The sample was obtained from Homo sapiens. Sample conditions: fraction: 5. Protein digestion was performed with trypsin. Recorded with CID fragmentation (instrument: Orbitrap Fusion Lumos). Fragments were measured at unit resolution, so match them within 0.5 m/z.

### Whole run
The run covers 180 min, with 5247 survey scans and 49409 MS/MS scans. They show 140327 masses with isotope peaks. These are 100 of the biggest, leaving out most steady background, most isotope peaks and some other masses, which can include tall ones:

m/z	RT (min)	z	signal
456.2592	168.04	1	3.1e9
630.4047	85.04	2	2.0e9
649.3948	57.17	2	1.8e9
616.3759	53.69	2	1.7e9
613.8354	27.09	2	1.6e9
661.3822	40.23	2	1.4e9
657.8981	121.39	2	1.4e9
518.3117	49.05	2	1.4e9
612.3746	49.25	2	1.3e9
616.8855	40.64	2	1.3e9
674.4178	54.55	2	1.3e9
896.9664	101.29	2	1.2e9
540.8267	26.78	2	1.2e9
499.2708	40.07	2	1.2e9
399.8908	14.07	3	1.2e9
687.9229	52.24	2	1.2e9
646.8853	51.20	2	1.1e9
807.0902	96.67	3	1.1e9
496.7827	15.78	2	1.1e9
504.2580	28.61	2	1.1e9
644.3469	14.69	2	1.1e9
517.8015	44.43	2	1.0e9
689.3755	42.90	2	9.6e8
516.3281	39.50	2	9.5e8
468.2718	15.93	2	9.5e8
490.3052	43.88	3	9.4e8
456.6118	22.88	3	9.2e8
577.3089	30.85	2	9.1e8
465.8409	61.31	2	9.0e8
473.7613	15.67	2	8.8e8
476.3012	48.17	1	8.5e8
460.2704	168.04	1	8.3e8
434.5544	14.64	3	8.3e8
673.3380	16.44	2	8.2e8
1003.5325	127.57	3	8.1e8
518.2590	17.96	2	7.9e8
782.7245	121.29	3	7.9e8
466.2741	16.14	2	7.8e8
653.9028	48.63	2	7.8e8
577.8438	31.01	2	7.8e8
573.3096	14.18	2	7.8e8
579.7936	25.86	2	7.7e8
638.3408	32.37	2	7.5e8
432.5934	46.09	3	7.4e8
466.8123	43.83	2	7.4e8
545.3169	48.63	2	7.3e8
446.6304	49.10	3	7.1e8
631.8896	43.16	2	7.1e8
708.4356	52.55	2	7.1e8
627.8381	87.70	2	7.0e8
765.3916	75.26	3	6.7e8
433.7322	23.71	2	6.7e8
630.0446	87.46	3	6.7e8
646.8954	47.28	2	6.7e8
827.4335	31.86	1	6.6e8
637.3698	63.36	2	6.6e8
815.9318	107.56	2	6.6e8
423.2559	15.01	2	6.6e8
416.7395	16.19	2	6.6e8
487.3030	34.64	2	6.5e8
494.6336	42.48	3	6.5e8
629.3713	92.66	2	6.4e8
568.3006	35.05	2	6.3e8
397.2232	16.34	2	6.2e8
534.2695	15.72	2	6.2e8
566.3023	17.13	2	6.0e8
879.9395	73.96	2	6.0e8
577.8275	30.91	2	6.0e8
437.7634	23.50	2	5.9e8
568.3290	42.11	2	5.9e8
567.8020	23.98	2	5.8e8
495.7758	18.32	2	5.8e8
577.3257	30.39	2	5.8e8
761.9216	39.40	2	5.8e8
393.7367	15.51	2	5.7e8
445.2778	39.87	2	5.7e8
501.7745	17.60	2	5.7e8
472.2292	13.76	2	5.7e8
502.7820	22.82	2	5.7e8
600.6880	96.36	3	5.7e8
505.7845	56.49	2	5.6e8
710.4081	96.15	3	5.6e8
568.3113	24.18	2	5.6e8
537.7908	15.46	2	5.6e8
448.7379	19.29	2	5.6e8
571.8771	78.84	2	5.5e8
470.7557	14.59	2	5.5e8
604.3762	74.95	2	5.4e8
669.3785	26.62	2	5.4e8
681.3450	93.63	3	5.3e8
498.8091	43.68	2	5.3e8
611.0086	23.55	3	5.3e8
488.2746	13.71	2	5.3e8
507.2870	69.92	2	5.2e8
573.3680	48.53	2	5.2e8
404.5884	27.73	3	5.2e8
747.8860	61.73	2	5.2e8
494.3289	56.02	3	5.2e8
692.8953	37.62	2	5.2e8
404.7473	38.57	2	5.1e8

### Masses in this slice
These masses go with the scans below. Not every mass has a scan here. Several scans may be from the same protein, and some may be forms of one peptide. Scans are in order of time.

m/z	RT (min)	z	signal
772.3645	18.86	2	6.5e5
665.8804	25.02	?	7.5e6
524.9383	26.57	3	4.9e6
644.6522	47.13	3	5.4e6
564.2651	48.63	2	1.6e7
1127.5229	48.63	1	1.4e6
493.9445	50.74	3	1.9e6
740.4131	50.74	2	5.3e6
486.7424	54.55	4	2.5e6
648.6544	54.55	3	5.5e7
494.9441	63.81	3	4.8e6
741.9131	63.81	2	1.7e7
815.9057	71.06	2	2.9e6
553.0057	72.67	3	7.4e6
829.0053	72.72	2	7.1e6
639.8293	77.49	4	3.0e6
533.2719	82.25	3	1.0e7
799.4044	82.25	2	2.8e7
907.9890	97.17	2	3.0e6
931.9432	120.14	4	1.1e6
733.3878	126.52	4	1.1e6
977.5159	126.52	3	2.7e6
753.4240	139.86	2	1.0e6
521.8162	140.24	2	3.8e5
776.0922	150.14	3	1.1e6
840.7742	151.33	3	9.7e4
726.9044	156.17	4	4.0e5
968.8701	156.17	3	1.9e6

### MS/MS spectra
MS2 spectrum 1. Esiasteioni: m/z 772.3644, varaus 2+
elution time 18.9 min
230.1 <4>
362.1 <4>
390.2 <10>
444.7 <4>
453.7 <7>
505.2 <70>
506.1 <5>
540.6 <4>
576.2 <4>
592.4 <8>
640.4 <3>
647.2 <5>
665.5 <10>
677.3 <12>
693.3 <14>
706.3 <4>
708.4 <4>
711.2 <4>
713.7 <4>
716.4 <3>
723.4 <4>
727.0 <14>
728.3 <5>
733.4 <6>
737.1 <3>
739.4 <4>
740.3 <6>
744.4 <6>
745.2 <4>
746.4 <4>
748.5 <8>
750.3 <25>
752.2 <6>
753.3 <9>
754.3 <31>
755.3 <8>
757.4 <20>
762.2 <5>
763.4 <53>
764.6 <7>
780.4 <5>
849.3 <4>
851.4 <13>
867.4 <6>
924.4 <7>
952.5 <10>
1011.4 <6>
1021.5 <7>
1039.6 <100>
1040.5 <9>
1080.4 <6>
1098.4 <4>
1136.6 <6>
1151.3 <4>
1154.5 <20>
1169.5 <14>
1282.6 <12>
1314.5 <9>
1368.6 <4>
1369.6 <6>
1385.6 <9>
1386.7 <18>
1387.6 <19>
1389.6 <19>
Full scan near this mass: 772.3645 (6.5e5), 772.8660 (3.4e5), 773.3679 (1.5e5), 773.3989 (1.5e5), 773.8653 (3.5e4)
ID: (+229.16)-C(+57.02)DSTSSGSSALSR
How sure: 0.99
Not ruled out: none
Source protein: Tumor necrosis factor receptor superfamily member 21 (TNFRSF21, O75509)
Fragment annotation: 1039.6: y11, 505.2: b2, 763.4: p-H2O 2+, 1154.5: y12, 693.3: b4, 1169.5: b10, 851.4: y9, 1282.6: b11, 677.3: y7, 952.5: y10, 390.2: b1, 1040.5: y11 M+1, 592.4: b3, 924.4: b7, 1021.5: y11-H2O, 867.4: b6, 1369.6: b12, 1080.4: b9-H2O, 1011.4: b8, 1136.6: y12-H2O, 780.4: b5, 506.1: b2 M+1, 1098.4: b9, 362.1: a1, 849.3: b6-H2O

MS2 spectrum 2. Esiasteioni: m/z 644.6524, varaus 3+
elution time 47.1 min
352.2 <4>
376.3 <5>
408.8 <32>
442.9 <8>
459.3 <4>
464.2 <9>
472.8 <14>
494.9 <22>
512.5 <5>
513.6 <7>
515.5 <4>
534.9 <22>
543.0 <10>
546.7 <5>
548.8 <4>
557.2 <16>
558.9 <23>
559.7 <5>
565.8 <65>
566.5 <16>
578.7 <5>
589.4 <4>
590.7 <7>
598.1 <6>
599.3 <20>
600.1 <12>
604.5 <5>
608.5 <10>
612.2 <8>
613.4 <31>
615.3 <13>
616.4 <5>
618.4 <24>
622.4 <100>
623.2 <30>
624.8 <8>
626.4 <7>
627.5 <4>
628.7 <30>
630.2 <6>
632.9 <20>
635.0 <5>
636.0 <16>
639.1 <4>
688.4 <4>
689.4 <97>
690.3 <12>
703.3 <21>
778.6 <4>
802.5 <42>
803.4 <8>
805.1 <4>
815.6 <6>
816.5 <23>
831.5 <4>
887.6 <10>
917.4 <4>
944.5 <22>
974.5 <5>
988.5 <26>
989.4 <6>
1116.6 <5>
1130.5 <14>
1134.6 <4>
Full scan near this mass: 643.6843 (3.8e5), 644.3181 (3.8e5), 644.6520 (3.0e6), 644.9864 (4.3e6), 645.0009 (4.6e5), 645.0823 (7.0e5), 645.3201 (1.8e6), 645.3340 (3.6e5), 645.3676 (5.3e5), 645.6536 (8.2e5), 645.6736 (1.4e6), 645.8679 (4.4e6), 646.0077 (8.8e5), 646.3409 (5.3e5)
ID: (+229.16)-QC(+57.02)ANLQN(+0.98)AIADAEQR
How sure: 0.90
Not ruled out: none
Source protein: Keratin, type II cytoskeletal 5 (KRT5, P13647) (or a close relative)
Fragment annotation: 622.4: b9 2+, 689.4: y6, 565.8: b8 2+, 802.5: y7, 408.8: b5 2+, 613.4: b9-H2O 2+, 988.5: y9, 618.4: y5, 558.9: y10 2+, 816.5: b5, 494.9: y9 2+, 944.5: b6, 703.3: b4, 1130.5: b8, 472.8: b6 2+, 615.3: y11 2+, 690.3: y6 M+1, 803.4: y7 M+1, 815.6: b13 2+, 989.4: y9 M+1, 1116.6: y10, 589.4: b3

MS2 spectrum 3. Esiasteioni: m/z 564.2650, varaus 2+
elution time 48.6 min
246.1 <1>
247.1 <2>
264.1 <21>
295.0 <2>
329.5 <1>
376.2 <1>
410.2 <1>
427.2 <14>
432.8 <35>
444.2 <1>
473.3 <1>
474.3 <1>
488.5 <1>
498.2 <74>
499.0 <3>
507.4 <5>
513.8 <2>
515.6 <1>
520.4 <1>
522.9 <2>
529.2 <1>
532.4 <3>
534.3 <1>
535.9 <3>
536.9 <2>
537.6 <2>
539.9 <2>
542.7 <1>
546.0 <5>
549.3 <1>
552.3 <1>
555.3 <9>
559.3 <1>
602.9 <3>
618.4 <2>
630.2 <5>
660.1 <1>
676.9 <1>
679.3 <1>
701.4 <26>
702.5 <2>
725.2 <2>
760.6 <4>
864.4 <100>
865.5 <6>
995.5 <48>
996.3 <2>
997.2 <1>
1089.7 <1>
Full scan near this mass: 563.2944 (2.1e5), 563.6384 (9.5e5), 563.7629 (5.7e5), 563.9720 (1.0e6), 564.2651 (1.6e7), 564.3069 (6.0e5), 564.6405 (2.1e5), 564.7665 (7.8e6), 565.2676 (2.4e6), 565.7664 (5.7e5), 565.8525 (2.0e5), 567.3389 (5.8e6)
ID: (+229.16)-DVDAAYMN
How sure: 0.99
Not ruled out: none
Source protein: Keratin, type II cytoskeletal 5 (KRT5, P13647) (or a close relative)
Fragment annotation: 864.4: b6, 498.2: y4, 995.5: b7, 701.4: b5, 264.1: y2, 427.2: y3, 555.3: p-H2O 2+, 865.5: b6 M+1, 630.2: b4, 499.0: y4 M+1, 702.5: b5 M+1, 996.3: b7 M+1

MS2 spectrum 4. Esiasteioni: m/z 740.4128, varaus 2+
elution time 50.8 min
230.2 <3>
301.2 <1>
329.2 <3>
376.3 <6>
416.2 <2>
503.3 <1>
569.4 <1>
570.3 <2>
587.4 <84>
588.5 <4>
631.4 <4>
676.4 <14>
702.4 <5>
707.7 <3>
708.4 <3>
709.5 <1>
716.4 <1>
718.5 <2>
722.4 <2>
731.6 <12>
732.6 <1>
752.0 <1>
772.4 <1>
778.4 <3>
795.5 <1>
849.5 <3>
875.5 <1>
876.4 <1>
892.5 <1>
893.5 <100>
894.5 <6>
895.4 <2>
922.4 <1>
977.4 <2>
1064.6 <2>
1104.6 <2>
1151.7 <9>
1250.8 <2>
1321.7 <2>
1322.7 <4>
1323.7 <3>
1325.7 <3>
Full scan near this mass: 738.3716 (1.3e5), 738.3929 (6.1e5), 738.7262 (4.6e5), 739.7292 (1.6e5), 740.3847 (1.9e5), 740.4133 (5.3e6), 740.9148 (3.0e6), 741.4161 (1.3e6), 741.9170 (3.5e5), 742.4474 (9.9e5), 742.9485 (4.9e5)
ID: (+229.16)-VSSQFDPNK(+229.16)
How sure: 0.99
Not ruled out: none
Source protein: Exosome complex component 10 (EXOSC10, Q01780)
Fragment annotation: 893.5: b6, 587.4: y3, 731.6: p-H2O 2+, 1151.7: y8, 376.3: y1, 894.5: b6 M+1, 702.4: y4, 631.4: b4, 588.5: y3 M+1, 329.2: b1, 778.4: b5, 849.5: y5, 416.2: b2, 1064.6: y7, 1104.6: b8, 503.3: b3, 875.5: b6-H2O

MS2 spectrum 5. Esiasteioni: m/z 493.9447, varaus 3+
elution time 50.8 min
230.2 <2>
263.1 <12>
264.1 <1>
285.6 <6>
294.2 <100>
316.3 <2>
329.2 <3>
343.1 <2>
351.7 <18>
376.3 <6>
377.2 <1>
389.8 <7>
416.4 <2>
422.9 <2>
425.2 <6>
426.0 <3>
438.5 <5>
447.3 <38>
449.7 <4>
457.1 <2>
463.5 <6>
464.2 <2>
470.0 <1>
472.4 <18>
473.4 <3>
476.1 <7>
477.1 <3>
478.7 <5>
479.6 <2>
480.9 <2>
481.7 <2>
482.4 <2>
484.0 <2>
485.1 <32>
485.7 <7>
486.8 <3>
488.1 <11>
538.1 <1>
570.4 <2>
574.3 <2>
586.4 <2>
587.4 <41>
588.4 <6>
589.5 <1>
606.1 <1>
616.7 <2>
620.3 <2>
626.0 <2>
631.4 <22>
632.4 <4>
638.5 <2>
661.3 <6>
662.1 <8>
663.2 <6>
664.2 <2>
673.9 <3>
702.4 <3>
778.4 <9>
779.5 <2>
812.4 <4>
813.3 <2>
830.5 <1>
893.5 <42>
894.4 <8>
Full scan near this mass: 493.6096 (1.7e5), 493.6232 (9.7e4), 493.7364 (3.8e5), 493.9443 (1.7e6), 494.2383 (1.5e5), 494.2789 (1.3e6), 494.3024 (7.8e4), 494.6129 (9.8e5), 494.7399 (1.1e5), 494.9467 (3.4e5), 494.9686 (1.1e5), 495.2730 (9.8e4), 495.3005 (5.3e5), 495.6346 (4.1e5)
The same neutral mass as scan 4, at another charge and at about the same time. Shared peaks include scan 4's b1, b4, b5, b6, y1, y3 and y4.
ID: (+229.16)-VSSQFDPNK(+229.16)
How sure: 0.99
Not ruled out: none
Source protein: Exosome complex component 10 (EXOSC10, Q01780)
Fragment annotation: 294.2: y3 2+, 893.5: b6, 587.4: y3, 447.3: b6 2+, 631.4: b4, 351.7: y4 2+, 472.4: y2-H2O, 488.1: p-H2O 3+, 778.4: b5, 894.4: b6 M+1, 389.8: b5 2+, 425.2: y5 2+, 588.4: y3 M+1, 376.3: y1, 632.4: b4 M+1, 702.4: y4, 473.4: y2-H2O M+1, 329.2: b1, 779.5: b5 M+1, 377.2: y1 M+1

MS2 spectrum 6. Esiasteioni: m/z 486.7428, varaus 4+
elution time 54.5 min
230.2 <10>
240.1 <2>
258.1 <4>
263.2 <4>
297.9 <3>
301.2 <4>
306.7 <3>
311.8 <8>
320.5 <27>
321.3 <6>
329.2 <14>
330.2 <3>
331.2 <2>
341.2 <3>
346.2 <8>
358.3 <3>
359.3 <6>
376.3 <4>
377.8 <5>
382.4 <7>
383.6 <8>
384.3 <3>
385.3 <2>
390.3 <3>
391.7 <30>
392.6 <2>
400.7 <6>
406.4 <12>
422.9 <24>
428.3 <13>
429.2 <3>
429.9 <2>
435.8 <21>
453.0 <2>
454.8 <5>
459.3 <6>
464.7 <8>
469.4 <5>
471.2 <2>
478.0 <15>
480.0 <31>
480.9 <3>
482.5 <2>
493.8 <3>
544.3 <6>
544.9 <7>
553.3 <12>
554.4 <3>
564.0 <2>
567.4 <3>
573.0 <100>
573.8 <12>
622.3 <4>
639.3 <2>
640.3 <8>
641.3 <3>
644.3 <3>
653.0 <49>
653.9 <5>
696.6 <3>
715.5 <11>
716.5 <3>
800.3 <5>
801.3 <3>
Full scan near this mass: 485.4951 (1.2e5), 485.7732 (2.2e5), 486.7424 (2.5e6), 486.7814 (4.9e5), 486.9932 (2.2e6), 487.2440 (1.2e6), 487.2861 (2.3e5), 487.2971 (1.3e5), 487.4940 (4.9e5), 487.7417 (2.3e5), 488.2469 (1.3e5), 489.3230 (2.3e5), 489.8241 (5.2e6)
ID: (+229.16)-C(+57.02)YSC(+57.02)GEFGHIQK(+229.16)
How sure: 0.99
Not ruled out: none
Source protein: CCHC-type zinc finger nucleic acid binding protein (CNBP, P62633)
Fragment annotation: 573.0: y8 2+, 653.0: y9 2+, 480.0: y6 2+, 320.5: y6 3+ or b3 2+, 435.8: y9 3+, 553.3: b2, 406.4: y5 2+, 640.3: b3, 800.3: b4, 376.3: y1, 641.3: b3 M+1, 390.3: b1, 554.4: b2 M+1, 801.3: b4 M+1

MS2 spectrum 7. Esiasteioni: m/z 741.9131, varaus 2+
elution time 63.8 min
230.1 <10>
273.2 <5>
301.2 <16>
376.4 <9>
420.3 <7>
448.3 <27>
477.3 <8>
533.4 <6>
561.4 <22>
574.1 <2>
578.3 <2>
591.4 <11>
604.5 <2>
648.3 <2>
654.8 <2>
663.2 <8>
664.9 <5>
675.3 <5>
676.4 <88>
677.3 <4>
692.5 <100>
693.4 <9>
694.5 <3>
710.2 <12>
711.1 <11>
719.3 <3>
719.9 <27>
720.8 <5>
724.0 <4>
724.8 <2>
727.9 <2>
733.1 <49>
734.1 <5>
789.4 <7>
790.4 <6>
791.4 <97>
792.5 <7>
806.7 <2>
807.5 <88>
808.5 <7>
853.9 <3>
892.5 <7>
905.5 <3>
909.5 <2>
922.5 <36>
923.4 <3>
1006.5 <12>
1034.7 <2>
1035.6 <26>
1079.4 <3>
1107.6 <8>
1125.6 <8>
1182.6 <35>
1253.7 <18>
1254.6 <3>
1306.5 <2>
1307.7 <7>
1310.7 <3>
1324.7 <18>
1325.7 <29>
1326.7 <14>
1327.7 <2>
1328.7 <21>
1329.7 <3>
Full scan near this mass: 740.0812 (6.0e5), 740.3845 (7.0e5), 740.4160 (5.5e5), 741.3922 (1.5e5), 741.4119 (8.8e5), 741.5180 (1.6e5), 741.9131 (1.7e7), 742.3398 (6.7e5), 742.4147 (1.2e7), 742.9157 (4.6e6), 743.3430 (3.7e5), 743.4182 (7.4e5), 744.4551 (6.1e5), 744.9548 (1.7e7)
ID: (+229.16)-AFLDDTNTK(+229.16)
How sure: 0.99
Not ruled out: none
Source protein: Dedicator of cytokinesis protein 9 (DOCK9, Q9BZ29)
Fragment annotation: 692.5: y4, 791.4: b5, 676.4: b4, 807.5: y5, 733.1: p-H2O 2+, 922.5: y6, 1182.6: y8, 448.3: b2, 1035.6: y7, 561.4: b3, 301.2: b1, 1006.5: b7, 591.4: y3, 693.4: y4 M+1, 376.4: y1, 1107.6: b8, 477.3: y2, 808.5: y5 M+1, 892.5: b6, 420.3: a2, 792.5: b5 M+1, 789.4: y5-H2O, 533.4: a3, 675.3: y4-NH3, 273.2: a1, 677.3: b4 M+1, 923.4: y6 M+1, 905.5: y6-NH3

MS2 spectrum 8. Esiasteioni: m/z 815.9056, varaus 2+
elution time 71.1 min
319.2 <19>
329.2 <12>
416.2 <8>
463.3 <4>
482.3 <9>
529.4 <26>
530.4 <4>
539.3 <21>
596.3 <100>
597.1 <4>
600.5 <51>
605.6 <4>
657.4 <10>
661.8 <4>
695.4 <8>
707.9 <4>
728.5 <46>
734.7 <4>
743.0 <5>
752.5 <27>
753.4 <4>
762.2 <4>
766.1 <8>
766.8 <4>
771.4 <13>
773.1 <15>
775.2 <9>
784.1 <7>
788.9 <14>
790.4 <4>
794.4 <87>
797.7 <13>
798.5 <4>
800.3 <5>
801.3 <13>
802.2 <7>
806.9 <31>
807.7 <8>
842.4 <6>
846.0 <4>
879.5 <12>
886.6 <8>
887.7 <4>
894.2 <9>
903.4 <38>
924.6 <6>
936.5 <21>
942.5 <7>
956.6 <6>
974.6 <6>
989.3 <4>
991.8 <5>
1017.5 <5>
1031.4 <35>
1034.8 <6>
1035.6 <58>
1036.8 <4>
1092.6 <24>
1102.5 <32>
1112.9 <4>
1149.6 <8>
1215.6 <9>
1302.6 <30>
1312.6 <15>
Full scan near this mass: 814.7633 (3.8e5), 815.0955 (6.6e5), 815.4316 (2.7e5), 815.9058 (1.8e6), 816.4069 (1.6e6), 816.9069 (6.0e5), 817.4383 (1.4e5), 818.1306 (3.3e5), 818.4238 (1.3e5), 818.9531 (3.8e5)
ID: (+229.16)-VSLAGAC(+47.98)GVGGYGSR
How sure: 0.90
Not ruled out: none
Source protein: Keratin, type II cytoskeletal 5 (KRT5, P13647) (or a close relative)
Fragment annotation: 596.3: y6, 1035.6: b9, 600.5: b4, 728.5: b6, 903.4: y9, 1031.4: y11, 1102.5: y12, 806.9: p-H2O 2+, 1302.6: y14, 752.5: y8, 529.4: b3, 1092.6: b10, 539.3: y5, 936.5: b8, 319.2: y3, 1312.6: b12, 329.2: b1, 879.5: b7, 657.4: b5, 1215.6: y13, 482.3: y4, 416.2: b2, 695.4: y7, 1149.6: b11, 956.6: y10-H2O, 974.6: y10, 1017.5: b9-H2O, 597.1: y6 M+1, 753.4: y8 M+1, 530.4: b3 M+1

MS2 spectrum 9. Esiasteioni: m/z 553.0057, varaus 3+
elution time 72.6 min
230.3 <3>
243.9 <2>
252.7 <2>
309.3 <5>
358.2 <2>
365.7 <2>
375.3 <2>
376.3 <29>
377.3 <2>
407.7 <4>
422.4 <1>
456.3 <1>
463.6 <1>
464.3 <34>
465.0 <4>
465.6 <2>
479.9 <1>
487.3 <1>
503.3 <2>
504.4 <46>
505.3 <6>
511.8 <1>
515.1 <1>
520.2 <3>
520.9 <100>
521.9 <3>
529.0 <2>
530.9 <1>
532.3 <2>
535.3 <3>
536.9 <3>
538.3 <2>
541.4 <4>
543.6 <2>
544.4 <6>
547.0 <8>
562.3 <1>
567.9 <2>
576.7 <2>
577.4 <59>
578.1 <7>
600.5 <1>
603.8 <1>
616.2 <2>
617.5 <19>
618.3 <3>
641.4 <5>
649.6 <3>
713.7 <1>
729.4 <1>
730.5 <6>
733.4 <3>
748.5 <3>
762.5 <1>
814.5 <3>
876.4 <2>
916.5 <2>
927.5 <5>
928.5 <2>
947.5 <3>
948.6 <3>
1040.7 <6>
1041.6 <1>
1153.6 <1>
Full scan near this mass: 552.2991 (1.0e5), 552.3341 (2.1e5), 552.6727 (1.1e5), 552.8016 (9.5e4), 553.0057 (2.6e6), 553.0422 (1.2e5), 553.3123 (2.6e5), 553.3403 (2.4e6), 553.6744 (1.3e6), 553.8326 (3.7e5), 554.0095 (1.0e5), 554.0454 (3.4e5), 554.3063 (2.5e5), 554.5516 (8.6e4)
ID: (+229.16)-AQQEQLLLQK(+229.16)
How sure: 0.99
Not ruled out: none
Source protein: PALM2-AKAP2 fusion protein (PALM2AKAP2, Q9Y2D5)
Fragment annotation: 520.9: b7 2+, 577.4: b8 2+, 504.4: y2, 464.3: b6 2+, 376.3: y1, 617.5: y3, 547.0: p-H2O 3+, 505.3: y2 M+1, 730.5: y4, 1040.7: b7, 641.4: b9 2+, 927.5: b6, 309.3: y3 2+, 407.7: b5 2+, 618.3: y3 M+1, 814.5: b5, 928.5: b6 M+1, 252.7: y2 2+, 377.3: y1 M+1, 1041.6: b7 M+1

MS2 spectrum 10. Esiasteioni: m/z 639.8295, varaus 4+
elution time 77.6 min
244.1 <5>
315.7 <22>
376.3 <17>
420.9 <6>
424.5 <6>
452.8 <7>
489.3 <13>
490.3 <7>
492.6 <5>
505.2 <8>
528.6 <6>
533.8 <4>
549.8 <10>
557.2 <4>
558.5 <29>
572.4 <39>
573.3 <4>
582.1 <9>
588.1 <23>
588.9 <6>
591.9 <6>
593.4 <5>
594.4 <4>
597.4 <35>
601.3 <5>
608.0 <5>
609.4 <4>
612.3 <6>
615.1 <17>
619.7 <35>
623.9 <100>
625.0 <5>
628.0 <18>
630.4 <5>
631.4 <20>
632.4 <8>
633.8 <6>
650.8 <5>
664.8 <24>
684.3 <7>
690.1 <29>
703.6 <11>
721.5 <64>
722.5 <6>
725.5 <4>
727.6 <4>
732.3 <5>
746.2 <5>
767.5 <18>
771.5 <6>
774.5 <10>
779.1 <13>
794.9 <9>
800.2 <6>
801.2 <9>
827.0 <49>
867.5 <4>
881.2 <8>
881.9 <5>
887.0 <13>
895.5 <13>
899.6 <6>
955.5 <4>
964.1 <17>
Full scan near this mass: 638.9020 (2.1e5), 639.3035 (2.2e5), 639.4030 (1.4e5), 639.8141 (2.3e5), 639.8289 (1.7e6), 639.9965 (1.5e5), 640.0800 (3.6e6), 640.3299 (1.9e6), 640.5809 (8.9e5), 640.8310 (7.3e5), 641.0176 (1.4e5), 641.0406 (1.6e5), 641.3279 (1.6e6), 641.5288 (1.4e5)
ID: (+229.16)-REDESYGYVLPNHMM(+15.99)LK(+229.16)
How sure: 0.65
Not ruled out: (+229.16)-REDESYGYVLPNHM(+15.99)MLK(+229.16) (confidence 0.35)
Same sequence; the site is what is uncertain.
Source protein: Exosome complex component 10 (EXOSC10, Q01780)
Fragment annotation for the first candidate: 721.5: b10 2+, 827.0: b12 2+, 597.4: b13 3+, 690.1: b15 3+, 558.5: y7 2+, 664.8: b9 2+ or y9 2+, 315.7: b3 2+, 767.5: y4, 615.1: y8 2+, 964.1: y14 2+, 376.3: y1, 489.3: y2, 895.5: b13 2+, 774.5: y11 2+, 612.3: b3-H2O, 899.6: y13 2+, 630.4: b3

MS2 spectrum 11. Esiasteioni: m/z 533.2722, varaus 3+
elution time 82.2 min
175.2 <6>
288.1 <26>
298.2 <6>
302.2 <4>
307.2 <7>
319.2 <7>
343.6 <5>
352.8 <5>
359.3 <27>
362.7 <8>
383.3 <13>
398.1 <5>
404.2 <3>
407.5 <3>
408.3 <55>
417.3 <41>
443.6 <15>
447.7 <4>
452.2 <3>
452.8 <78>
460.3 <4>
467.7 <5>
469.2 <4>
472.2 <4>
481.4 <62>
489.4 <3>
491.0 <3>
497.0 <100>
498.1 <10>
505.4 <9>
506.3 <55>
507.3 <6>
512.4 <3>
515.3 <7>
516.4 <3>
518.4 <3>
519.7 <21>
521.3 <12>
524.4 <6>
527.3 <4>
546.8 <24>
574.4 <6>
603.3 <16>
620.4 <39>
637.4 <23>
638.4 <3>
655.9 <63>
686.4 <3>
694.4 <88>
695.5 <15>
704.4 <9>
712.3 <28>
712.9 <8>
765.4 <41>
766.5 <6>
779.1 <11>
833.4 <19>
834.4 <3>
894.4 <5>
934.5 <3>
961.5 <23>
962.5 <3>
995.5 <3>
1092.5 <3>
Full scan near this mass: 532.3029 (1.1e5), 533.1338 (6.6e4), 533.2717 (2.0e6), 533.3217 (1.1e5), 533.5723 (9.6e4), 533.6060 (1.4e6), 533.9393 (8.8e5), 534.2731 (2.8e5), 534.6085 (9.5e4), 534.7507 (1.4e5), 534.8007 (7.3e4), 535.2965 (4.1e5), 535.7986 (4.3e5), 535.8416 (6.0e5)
ID: (+229.16)-NVC(+57.02)TEAGMFAIR
How sure: 0.99
Not ruled out: none
Source protein: 26S proteasome regulatory subunit 10B (PSMC6, P62333)
Fragment annotation: 694.4: y6, 452.8: b6 2+, 655.9: b10 2+, 481.4: b7 2+, 506.3: y4, 417.3: b5 2+, 765.4: y7, 620.4: b9 2+, 712.3: b11 2+, 359.3: y3, 288.1: y2, 546.8: b8 2+, 961.5: b7, 637.4: y5, 833.4: b5, 603.3: b3, 695.5: y6 M+1, 383.3: y7 2+, 704.4: b4, 319.2: y5 2+, 175.2: y1, 766.5: y7 M+1, 507.3: y4 M+1, 894.4: y8, 447.7: y8 2+, 962.5: b7 M+1, 686.4: b4-H2O, 995.5: y9, 638.4: y5 M+1, 1092.5: b8, 834.4: b5 M+1

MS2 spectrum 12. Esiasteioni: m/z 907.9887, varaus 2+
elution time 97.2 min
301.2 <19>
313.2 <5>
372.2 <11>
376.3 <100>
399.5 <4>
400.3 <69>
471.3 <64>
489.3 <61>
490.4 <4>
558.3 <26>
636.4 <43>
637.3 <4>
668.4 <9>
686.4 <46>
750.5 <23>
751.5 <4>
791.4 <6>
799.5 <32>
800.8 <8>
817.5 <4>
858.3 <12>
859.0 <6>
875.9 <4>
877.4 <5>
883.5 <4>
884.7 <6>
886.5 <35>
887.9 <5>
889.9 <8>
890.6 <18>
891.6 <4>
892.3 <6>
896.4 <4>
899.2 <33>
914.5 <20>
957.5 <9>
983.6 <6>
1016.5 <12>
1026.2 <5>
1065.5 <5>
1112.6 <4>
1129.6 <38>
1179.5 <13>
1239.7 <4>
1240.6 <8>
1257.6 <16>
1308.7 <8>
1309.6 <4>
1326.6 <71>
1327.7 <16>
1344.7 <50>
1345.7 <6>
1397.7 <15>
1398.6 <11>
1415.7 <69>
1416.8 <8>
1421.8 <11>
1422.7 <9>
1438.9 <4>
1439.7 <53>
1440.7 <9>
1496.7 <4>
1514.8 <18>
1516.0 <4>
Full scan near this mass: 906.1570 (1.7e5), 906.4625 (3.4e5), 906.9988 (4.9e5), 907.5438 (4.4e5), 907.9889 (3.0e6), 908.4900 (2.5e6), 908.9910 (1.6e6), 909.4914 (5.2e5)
ID: (+229.16)-AVASQLDC(+47.98)NFLK(+229.16)
How sure: 0.90
Not ruled out: none
Source protein: 26S proteasome regulatory subunit 10B (PSMC6, P62333)
Fragment annotation: 376.3: y1, 1326.6: b10, 1415.7: y10, 400.3: b2, 471.3: b3, 489.3: y2, 1439.7: b11, 1344.7: y9, 686.4: b5, 636.4: y3, 1129.6: y7, 899.2: p-H2O 2+, 799.5: b6, 558.3: b4, 750.5: y4, 914.5: b7, 301.2: b1, 1514.8: y11, 1327.7: b10 M+1, 1257.6: y8, 1397.7: y10-H2O, 1179.5: b9, 1016.5: y6, 1421.8: b11-H2O, 372.2: a2, 668.4: b5-H2O, 1440.7: b11 M+1, 1416.8: y10 M+1, 1308.7: b10-H2O, 1240.6: y8-NH3, 1345.7: y9 M+1, 1065.5: b8, 1112.6: y7-NH3, 896.4: b7-H2O, 1516.0: y11 M+1, 751.5: y4 M+1, 1496.7: y11-H2O, 883.5: y5-H2O, 490.4: y2 M+1, 637.3: y3 M+1, 1239.7: y8-H2O

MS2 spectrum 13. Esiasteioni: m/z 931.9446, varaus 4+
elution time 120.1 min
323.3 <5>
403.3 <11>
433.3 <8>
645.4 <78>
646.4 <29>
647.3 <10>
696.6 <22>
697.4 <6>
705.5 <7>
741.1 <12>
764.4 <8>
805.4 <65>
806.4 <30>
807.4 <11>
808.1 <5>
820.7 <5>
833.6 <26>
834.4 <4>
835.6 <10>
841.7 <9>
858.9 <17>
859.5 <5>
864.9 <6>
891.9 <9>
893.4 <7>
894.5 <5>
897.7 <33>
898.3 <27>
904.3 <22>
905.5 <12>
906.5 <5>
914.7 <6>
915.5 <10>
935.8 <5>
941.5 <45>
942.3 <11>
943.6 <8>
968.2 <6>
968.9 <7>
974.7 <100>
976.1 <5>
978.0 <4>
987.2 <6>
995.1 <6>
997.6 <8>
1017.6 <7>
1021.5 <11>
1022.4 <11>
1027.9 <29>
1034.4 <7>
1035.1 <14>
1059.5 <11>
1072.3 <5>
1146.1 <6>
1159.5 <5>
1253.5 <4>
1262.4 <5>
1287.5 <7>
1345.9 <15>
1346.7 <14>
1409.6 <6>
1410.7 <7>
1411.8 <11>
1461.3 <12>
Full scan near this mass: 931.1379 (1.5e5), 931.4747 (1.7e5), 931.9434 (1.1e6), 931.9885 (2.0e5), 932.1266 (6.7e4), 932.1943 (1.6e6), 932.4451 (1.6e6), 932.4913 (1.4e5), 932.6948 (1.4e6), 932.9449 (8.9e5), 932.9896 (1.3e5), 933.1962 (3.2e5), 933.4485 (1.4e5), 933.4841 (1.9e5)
ID: (+229.16)-NYDGDVQSDSVAQGYGSLGM(+15.99)MTSVLVC(+57.02)PDGK(+229.16)
How sure: 0.50
Not ruled out: (+229.16)-NYDGDVQSDSVAQGYGSLGMM(+15.99)TSVLVC(+57.02)PDGK(+229.16) (confidence 0.40)
Same sequence; the site is what is uncertain.
Source protein: Isocitrate dehydrogenase [NADP] cytoplasmic (IDH1, O75874)
Fragment annotation for the first candidate: 645.4: y4, 805.4: y5, 806.4: y5 M+1, 646.4: y4 M+1, 833.6: b14 2+, 904.3: y6, 1345.9: b24-H2O 2+, 741.1: b12 2+, 905.5: y6 M+1, 1021.5: b7, 403.3: y5 2+, 433.3: y2, 943.6: b16 2+, 1017.6: y7, 893.4: b6, 987.2: b17 2+, 1409.6: b11, 323.3: y4 2+, 1072.3: b19 2+, 820.7: y13 2+, 894.5: b6 M+1, 978.0: b17-H2O 2+

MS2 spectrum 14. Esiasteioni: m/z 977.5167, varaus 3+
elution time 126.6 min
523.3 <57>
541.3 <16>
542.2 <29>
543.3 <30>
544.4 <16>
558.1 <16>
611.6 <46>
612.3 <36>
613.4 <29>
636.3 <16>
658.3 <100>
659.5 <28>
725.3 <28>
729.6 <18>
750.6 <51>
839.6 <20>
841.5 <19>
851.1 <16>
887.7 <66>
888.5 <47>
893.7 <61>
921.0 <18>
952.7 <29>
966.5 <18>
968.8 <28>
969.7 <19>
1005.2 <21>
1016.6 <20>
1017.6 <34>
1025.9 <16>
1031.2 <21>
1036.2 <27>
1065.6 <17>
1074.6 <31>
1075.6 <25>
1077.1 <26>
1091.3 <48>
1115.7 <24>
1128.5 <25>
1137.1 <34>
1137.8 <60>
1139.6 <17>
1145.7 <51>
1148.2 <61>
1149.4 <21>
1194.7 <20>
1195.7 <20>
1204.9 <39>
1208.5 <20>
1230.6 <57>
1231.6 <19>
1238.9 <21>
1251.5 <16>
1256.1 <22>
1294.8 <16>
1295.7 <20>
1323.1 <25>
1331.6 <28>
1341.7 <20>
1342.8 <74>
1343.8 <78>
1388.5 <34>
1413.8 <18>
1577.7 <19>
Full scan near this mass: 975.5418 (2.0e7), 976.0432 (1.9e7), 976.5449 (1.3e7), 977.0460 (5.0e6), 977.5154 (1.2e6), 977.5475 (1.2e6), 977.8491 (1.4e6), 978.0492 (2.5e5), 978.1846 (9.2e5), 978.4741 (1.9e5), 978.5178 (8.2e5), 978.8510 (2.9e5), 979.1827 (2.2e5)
ID: (+229.16)-LSIDAMDVAGEQQLDVEHNLFK(+229.16)
How sure: 0.99
Not ruled out: none
Source protein: Endoplasmic reticulum-Golgi intermediate compartment protein 3 (ERGIC3, Q9Y282)
Fragment annotation: 658.3: b4, 1343.8: y9, 887.7: y5, 1148.2: b19 2+, 893.7: y13 2+, 523.3: y2, 1230.6: y8, 750.6: y4, 1145.7: b9, 1091.3: b18 2+, 1204.9: b20 2+, 1137.1: y18 2+, 1074.6: b8, 543.3: b3, 1331.6: b11, 1036.2: y16 2+, 1075.6: b8 M+1, 1115.7: y7, 1016.6: y6, 1194.7: y19 2+, 1231.6: y8 M+1, 729.6: b5, 1139.6: b19-NH3 2+ or b19-H2O 2+, 851.1: b14 2+, 1251.5: y20 2+, 636.3: y3, 1294.8: y21 2+

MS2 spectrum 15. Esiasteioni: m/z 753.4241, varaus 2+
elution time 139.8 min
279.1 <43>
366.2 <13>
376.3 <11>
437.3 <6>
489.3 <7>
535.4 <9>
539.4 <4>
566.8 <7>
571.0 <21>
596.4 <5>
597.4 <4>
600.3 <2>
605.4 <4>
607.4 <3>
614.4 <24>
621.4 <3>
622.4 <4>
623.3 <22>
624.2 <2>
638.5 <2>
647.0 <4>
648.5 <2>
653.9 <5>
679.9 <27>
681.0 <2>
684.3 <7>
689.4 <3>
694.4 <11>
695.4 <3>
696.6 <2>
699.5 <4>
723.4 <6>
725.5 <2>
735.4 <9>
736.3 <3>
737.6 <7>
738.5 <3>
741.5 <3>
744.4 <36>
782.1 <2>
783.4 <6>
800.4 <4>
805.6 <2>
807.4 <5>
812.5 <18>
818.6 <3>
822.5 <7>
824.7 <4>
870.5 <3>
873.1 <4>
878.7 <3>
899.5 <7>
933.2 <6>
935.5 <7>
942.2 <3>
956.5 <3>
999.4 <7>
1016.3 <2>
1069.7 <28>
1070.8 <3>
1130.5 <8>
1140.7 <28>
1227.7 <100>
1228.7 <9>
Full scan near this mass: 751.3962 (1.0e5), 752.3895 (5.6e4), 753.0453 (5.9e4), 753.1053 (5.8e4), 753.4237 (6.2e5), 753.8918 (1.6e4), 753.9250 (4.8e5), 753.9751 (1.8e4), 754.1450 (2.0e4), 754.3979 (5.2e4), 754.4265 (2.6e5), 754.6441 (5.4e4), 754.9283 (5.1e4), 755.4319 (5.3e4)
ID: (+229.16)-DLLGAISGIASPY
How sure: 0.99
Not ruled out: none
Source protein: Dedicator of cytokinesis protein 9 (DOCK9, Q9BZ29)
Fragment annotation: 1227.7: b11, 279.1: y2, 744.4: p-H2O 2+, 1140.7: b10, 1069.7: b9, 812.5: b6, 366.2: y3, 694.4: y7, 1228.7: b11 M+1, 899.5: b7, 935.5: y10, 437.3: y4, 807.4: y8, 699.5: b5, 607.4: y6, 695.4: y7 M+1, 956.5: b8, 1070.8: b9 M+1

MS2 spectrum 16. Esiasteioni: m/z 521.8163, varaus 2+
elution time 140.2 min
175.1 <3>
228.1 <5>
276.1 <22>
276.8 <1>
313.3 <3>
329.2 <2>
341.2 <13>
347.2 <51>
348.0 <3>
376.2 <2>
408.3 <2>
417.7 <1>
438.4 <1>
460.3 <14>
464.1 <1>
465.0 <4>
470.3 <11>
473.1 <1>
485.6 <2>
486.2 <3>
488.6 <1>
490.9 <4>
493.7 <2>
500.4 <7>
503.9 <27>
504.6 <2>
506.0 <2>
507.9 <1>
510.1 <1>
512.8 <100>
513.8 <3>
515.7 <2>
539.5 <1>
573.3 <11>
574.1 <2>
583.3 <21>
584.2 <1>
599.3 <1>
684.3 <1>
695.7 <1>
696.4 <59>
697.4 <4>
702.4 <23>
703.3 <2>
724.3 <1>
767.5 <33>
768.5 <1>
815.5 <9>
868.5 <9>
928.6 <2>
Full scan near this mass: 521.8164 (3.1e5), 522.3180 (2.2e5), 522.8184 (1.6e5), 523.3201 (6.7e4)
ID: unidentified

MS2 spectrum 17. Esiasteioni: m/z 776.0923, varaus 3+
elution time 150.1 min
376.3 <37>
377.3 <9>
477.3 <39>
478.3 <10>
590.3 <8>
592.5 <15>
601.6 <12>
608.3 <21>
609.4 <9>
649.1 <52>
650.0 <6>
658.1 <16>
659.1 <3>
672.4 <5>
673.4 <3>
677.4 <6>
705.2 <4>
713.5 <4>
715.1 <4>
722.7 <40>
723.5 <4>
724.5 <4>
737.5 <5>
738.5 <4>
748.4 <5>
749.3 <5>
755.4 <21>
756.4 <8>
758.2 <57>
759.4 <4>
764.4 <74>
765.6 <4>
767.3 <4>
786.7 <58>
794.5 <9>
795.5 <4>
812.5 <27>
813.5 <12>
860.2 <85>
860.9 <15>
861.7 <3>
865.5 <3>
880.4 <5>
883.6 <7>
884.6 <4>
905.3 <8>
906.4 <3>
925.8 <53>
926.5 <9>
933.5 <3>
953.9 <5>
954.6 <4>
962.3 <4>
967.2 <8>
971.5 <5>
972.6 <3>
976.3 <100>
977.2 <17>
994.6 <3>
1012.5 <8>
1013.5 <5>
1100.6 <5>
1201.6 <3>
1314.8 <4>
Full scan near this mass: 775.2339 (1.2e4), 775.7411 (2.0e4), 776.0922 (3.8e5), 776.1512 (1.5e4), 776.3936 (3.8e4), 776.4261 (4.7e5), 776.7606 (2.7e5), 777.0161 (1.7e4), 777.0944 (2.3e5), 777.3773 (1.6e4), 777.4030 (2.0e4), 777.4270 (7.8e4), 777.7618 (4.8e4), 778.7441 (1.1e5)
ID: (+229.16)-ALEEVSIETIEAGFMTK(+229.16)
How sure: 0.99
Not ruled out: none
Source protein: Isocitrate dehydrogenase [NADP] cytoplasmic (IDH1, O75874)
Fragment annotation: 976.3: b16 2+, 860.2: b14 2+, 786.7: b13 2+, 758.2: b12 2+, 925.8: b15 2+, 649.1: b10-H2O 2+, 722.7: b11 2+, 477.3: y2, 376.3: y1, 812.5: y5, 608.3: y3, 755.4: y4, 658.1: b10 2+, 592.5: b9-H2O 2+, 813.5: y5 M+1, 601.6: b9 2+, 478.3: y2 M+1, 794.5: y5-H2O, 609.4: y3 M+1, 377.3: y1 M+1, 1012.5: y7, 590.3: y3-H2O, 756.4: y4 M+1, 971.5: b7, 737.5: y4-H2O, 1100.6: b8, 672.4: b4, 1314.8: b10, 713.5: b11-H2O 2+, 865.5: y6-H2O, 972.6: b7 M+1, 1201.6: b9, 994.6: y7-H2O

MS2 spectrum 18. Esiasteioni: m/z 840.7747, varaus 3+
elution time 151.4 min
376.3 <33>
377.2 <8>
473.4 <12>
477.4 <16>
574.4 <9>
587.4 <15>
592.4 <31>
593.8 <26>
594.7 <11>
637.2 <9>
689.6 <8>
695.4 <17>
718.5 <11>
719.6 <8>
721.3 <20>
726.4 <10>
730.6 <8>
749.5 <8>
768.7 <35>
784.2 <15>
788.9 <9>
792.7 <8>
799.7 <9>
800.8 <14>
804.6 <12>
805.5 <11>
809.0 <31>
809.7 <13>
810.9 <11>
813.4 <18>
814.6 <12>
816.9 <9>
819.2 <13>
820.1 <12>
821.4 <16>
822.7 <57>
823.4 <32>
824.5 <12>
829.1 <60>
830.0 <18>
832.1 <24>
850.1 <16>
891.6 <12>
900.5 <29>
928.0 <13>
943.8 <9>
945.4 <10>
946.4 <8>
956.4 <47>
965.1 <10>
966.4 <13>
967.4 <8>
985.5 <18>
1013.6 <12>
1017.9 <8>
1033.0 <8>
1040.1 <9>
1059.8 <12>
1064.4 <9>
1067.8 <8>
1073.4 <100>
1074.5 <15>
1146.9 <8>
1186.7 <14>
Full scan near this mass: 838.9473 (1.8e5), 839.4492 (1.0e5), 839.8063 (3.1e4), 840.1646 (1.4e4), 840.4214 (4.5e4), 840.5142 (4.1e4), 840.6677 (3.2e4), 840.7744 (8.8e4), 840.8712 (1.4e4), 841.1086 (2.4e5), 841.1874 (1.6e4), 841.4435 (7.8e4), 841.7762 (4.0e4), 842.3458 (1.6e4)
ID: (+229.16)-FPIMNLQLSDFYTEDTK(+229.16)
How sure: 0.99
Not ruled out: none
Source protein: Uncharacterized protein C12orf60 (C12orf60, Q5U649)
Fragment annotation: 1073.4: b16 2+, 768.7: b11 2+, 376.3: y1, 592.4: y3, 900.5: b13 2+, 593.8: b8 2+, 721.3: y4, 985.5: y6, 695.4: b10 2+, 850.1: b12 2+, 477.4: y2, 587.4: b3, 1186.7: b8, 891.6: b13-H2O 2+, 718.5: b4, 965.1: b14 2+, 574.4: y3-H2O

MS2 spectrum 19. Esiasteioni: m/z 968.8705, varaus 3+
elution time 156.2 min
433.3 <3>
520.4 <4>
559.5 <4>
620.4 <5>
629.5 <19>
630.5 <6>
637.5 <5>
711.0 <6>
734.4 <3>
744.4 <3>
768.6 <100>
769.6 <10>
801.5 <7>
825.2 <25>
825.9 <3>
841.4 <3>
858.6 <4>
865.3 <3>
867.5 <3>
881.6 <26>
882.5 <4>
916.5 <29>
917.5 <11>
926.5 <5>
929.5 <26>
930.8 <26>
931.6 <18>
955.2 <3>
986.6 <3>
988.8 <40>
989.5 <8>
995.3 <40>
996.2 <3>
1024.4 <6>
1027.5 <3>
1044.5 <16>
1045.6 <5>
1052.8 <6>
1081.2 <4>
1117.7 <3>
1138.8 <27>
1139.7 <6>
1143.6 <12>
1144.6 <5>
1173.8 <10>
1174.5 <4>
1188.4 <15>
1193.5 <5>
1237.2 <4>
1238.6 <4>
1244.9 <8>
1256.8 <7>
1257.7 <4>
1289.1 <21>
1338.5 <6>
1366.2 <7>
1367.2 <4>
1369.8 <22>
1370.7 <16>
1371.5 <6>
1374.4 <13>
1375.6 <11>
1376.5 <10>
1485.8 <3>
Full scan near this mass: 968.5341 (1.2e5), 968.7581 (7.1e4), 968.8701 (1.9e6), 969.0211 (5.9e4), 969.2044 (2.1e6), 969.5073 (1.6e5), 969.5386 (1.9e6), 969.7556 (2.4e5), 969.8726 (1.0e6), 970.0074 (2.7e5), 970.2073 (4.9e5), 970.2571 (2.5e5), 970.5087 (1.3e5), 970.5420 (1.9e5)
ID: (+229.16)-VTELEDK(+229.16)FDLLVDANDVILER
How sure: 0.99
Not ruled out: none
Source protein: Exosome complex component 10 (EXOSC10, Q01780)
Fragment annotation: 768.6: b9 2+, 988.8: b13 2+, 995.3: y15 2+, 916.5: b6, 1138.8: b16 2+, 929.5: y8, 930.8: b12 2+, 881.6: b11 2+, 825.2: b10 2+, 1369.8: y12, 1289.1: y20 2+, 629.5: y5, 1370.7: y12 M+1, 1044.5: y9, 1188.4: b17 2+, 1143.6: y10, 917.5: b6 M+1, 1173.8: y18 2+, 1244.9: b18 2+, 801.5: b5, 1052.8: y16 2+, 630.5: y5 M+1, 711.0: b8 2+, 1144.6: y10 M+1, 637.5: b7 2+, 1045.6: y9 M+1, 858.6: y7, 1081.2: b15 2+, 559.5: b3, 1027.5: y9-NH3, 744.4: y6

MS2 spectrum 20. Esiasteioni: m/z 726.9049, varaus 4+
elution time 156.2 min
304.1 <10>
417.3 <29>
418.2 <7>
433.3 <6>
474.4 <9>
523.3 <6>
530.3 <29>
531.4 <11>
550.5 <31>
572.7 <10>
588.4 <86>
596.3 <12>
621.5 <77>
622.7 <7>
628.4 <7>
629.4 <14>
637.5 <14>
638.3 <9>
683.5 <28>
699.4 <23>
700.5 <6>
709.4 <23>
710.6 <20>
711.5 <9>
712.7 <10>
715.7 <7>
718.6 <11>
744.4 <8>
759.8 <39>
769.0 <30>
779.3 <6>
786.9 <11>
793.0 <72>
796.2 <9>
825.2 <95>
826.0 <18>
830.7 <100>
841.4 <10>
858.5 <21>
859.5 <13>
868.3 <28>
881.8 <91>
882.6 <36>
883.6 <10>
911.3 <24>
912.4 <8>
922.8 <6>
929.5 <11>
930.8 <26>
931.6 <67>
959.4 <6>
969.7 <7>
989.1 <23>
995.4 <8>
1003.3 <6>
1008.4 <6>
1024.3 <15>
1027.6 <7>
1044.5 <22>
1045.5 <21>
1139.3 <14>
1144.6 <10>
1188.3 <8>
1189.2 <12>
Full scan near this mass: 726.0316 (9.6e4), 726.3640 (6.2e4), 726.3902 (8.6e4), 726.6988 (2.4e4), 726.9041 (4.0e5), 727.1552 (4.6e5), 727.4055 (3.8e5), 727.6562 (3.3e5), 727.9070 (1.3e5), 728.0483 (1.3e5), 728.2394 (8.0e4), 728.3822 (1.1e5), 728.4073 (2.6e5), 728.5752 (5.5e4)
The same neutral mass as scan 19, in a different charge state and at about the same time. Shared peaks include scan 19's b11 2+, b17 2+, y5, y6, y7, y8, y9 and y15 2+.
ID: (+229.16)-VTELEDK(+229.16)FDLLVDANDVILER
How sure: 0.99
Not ruled out: none
Source protein: Exosome complex component 10 (EXOSC10, Q01780)
Fragment annotation: 825.2: b10 2+, 881.8: b11 2+, 417.3: y3, 530.3: y4, 1044.5: y9, 858.5: y7, 1024.3: b14 2+, 629.4: y5, 637.5: b7 2+, 859.5: y7 M+1, 929.5: y8, 841.4: y7-NH3, 572.7: y10 2+, 304.1: y2, 1188.3: b17 2+, 995.4: y15 2+, 744.4: y6, 1027.6: y9-NH3, 418.2: y3 M+1

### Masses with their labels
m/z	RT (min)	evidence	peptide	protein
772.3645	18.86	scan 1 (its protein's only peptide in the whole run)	(+229.16)-C(+57.02)DSTSSGSSALSR	TNFRSF21 (rests on one peptide)
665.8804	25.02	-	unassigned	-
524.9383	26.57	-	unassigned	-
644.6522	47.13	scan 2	(+229.16)-QC(+57.02)ANLQN(+0.98)AIADAEQR	KRT5 (or a close relative)
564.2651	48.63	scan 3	(+229.16)-DVDAAYMN	KRT5 (or a close relative)
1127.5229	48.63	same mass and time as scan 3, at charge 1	(+229.16)-DVDAAYMN	KRT5 (or a close relative)
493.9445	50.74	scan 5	(+229.16)-VSSQFDPNK(+229.16)	EXOSC10
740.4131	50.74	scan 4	(+229.16)-VSSQFDPNK(+229.16)	EXOSC10
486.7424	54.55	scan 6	(+229.16)-C(+57.02)YSC(+57.02)GEFGHIQK(+229.16)	CNBP
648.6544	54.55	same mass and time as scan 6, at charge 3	(+229.16)-C(+57.02)YSC(+57.02)GEFGHIQK(+229.16)	CNBP
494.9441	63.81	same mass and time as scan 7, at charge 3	(+229.16)-AFLDDTNTK(+229.16)	DOCK9
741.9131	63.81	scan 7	(+229.16)-AFLDDTNTK(+229.16)	DOCK9
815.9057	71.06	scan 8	(+229.16)-VSLAGAC(+47.98)GVGGYGSR	KRT5 (or a close relative)
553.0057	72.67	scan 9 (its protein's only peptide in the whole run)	(+229.16)-AQQEQLLLQK(+229.16)	PALM2AKAP2 (rests on one peptide)
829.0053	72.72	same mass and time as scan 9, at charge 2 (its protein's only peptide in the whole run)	(+229.16)-AQQEQLLLQK(+229.16)	PALM2AKAP2 (rests on one peptide)
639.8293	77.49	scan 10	(+229.16)-REDESYGYVLPNHMM(+15.99)LK(+229.16) (site uncertain)	EXOSC10
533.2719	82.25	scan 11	(+229.16)-NVC(+57.02)TEAGMFAIR	PSMC6
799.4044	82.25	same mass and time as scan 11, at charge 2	(+229.16)-NVC(+57.02)TEAGMFAIR	PSMC6
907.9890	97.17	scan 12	(+229.16)-AVASQLDC(+47.98)NFLK(+229.16)	PSMC6
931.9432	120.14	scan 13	(+229.16)-NYDGDVQSDSVAQGYGSLGM(+15.99)MTSVLVC(+57.02)PDGK(+229.16) (site uncertain)	IDH1
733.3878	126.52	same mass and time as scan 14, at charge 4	(+229.16)-LSIDAMDVAGEQQLDVEHNLFK(+229.16)	ERGIC3
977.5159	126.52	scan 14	(+229.16)-LSIDAMDVAGEQQLDVEHNLFK(+229.16)	ERGIC3
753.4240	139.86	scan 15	(+229.16)-DLLGAISGIASPY	DOCK9
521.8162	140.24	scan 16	unassigned	-
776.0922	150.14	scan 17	(+229.16)-ALEEVSIETIEAGFMTK(+229.16)	IDH1
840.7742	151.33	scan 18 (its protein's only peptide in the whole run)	(+229.16)-FPIMNLQLSDFYTEDTK(+229.16)	C12orf60 (rests on one peptide)
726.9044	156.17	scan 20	(+229.16)-VTELEDK(+229.16)FDLLVDANDVILER	EXOSC10
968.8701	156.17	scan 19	(+229.16)-VTELEDK(+229.16)FDLLVDANDVILER	EXOSC10

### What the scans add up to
- Scans 2, 3 and 8: 3 peptides of Keratin, type II cytoskeletal 5 (KRT5, P13647). These scans cover residues 49-63, 278-285 and 406-420 of its 590 residues. 1 of the peptides could also come from a close relative.
- Scans 4, 5, 10, 19 and 20: 3 peptides of Exosome complex component 10 (EXOSC10, Q01780). These scans cover residues 103-123, 523-539 and 836-844 of its 885 residues.
- Scans 7 and 15: 2 peptides of Dedicator of cytokinesis protein 9 (DOCK9, Q9BZ29). These scans cover residues 1225-1237 and 1998-2006 of its 2069 residues.
- Scans 11 and 12: 2 peptides of 26S proteasome regulatory subunit 10B (PSMC6, P62333). These scans cover residues 186-197 and 345-356 of its 389 residues.
- Scans 13 and 17: 2 peptides of Isocitrate dehydrogenase [NADP] cytoplasmic (IDH1, O75874). These scans cover residues 271-301 and 358-374 of its 414 residues.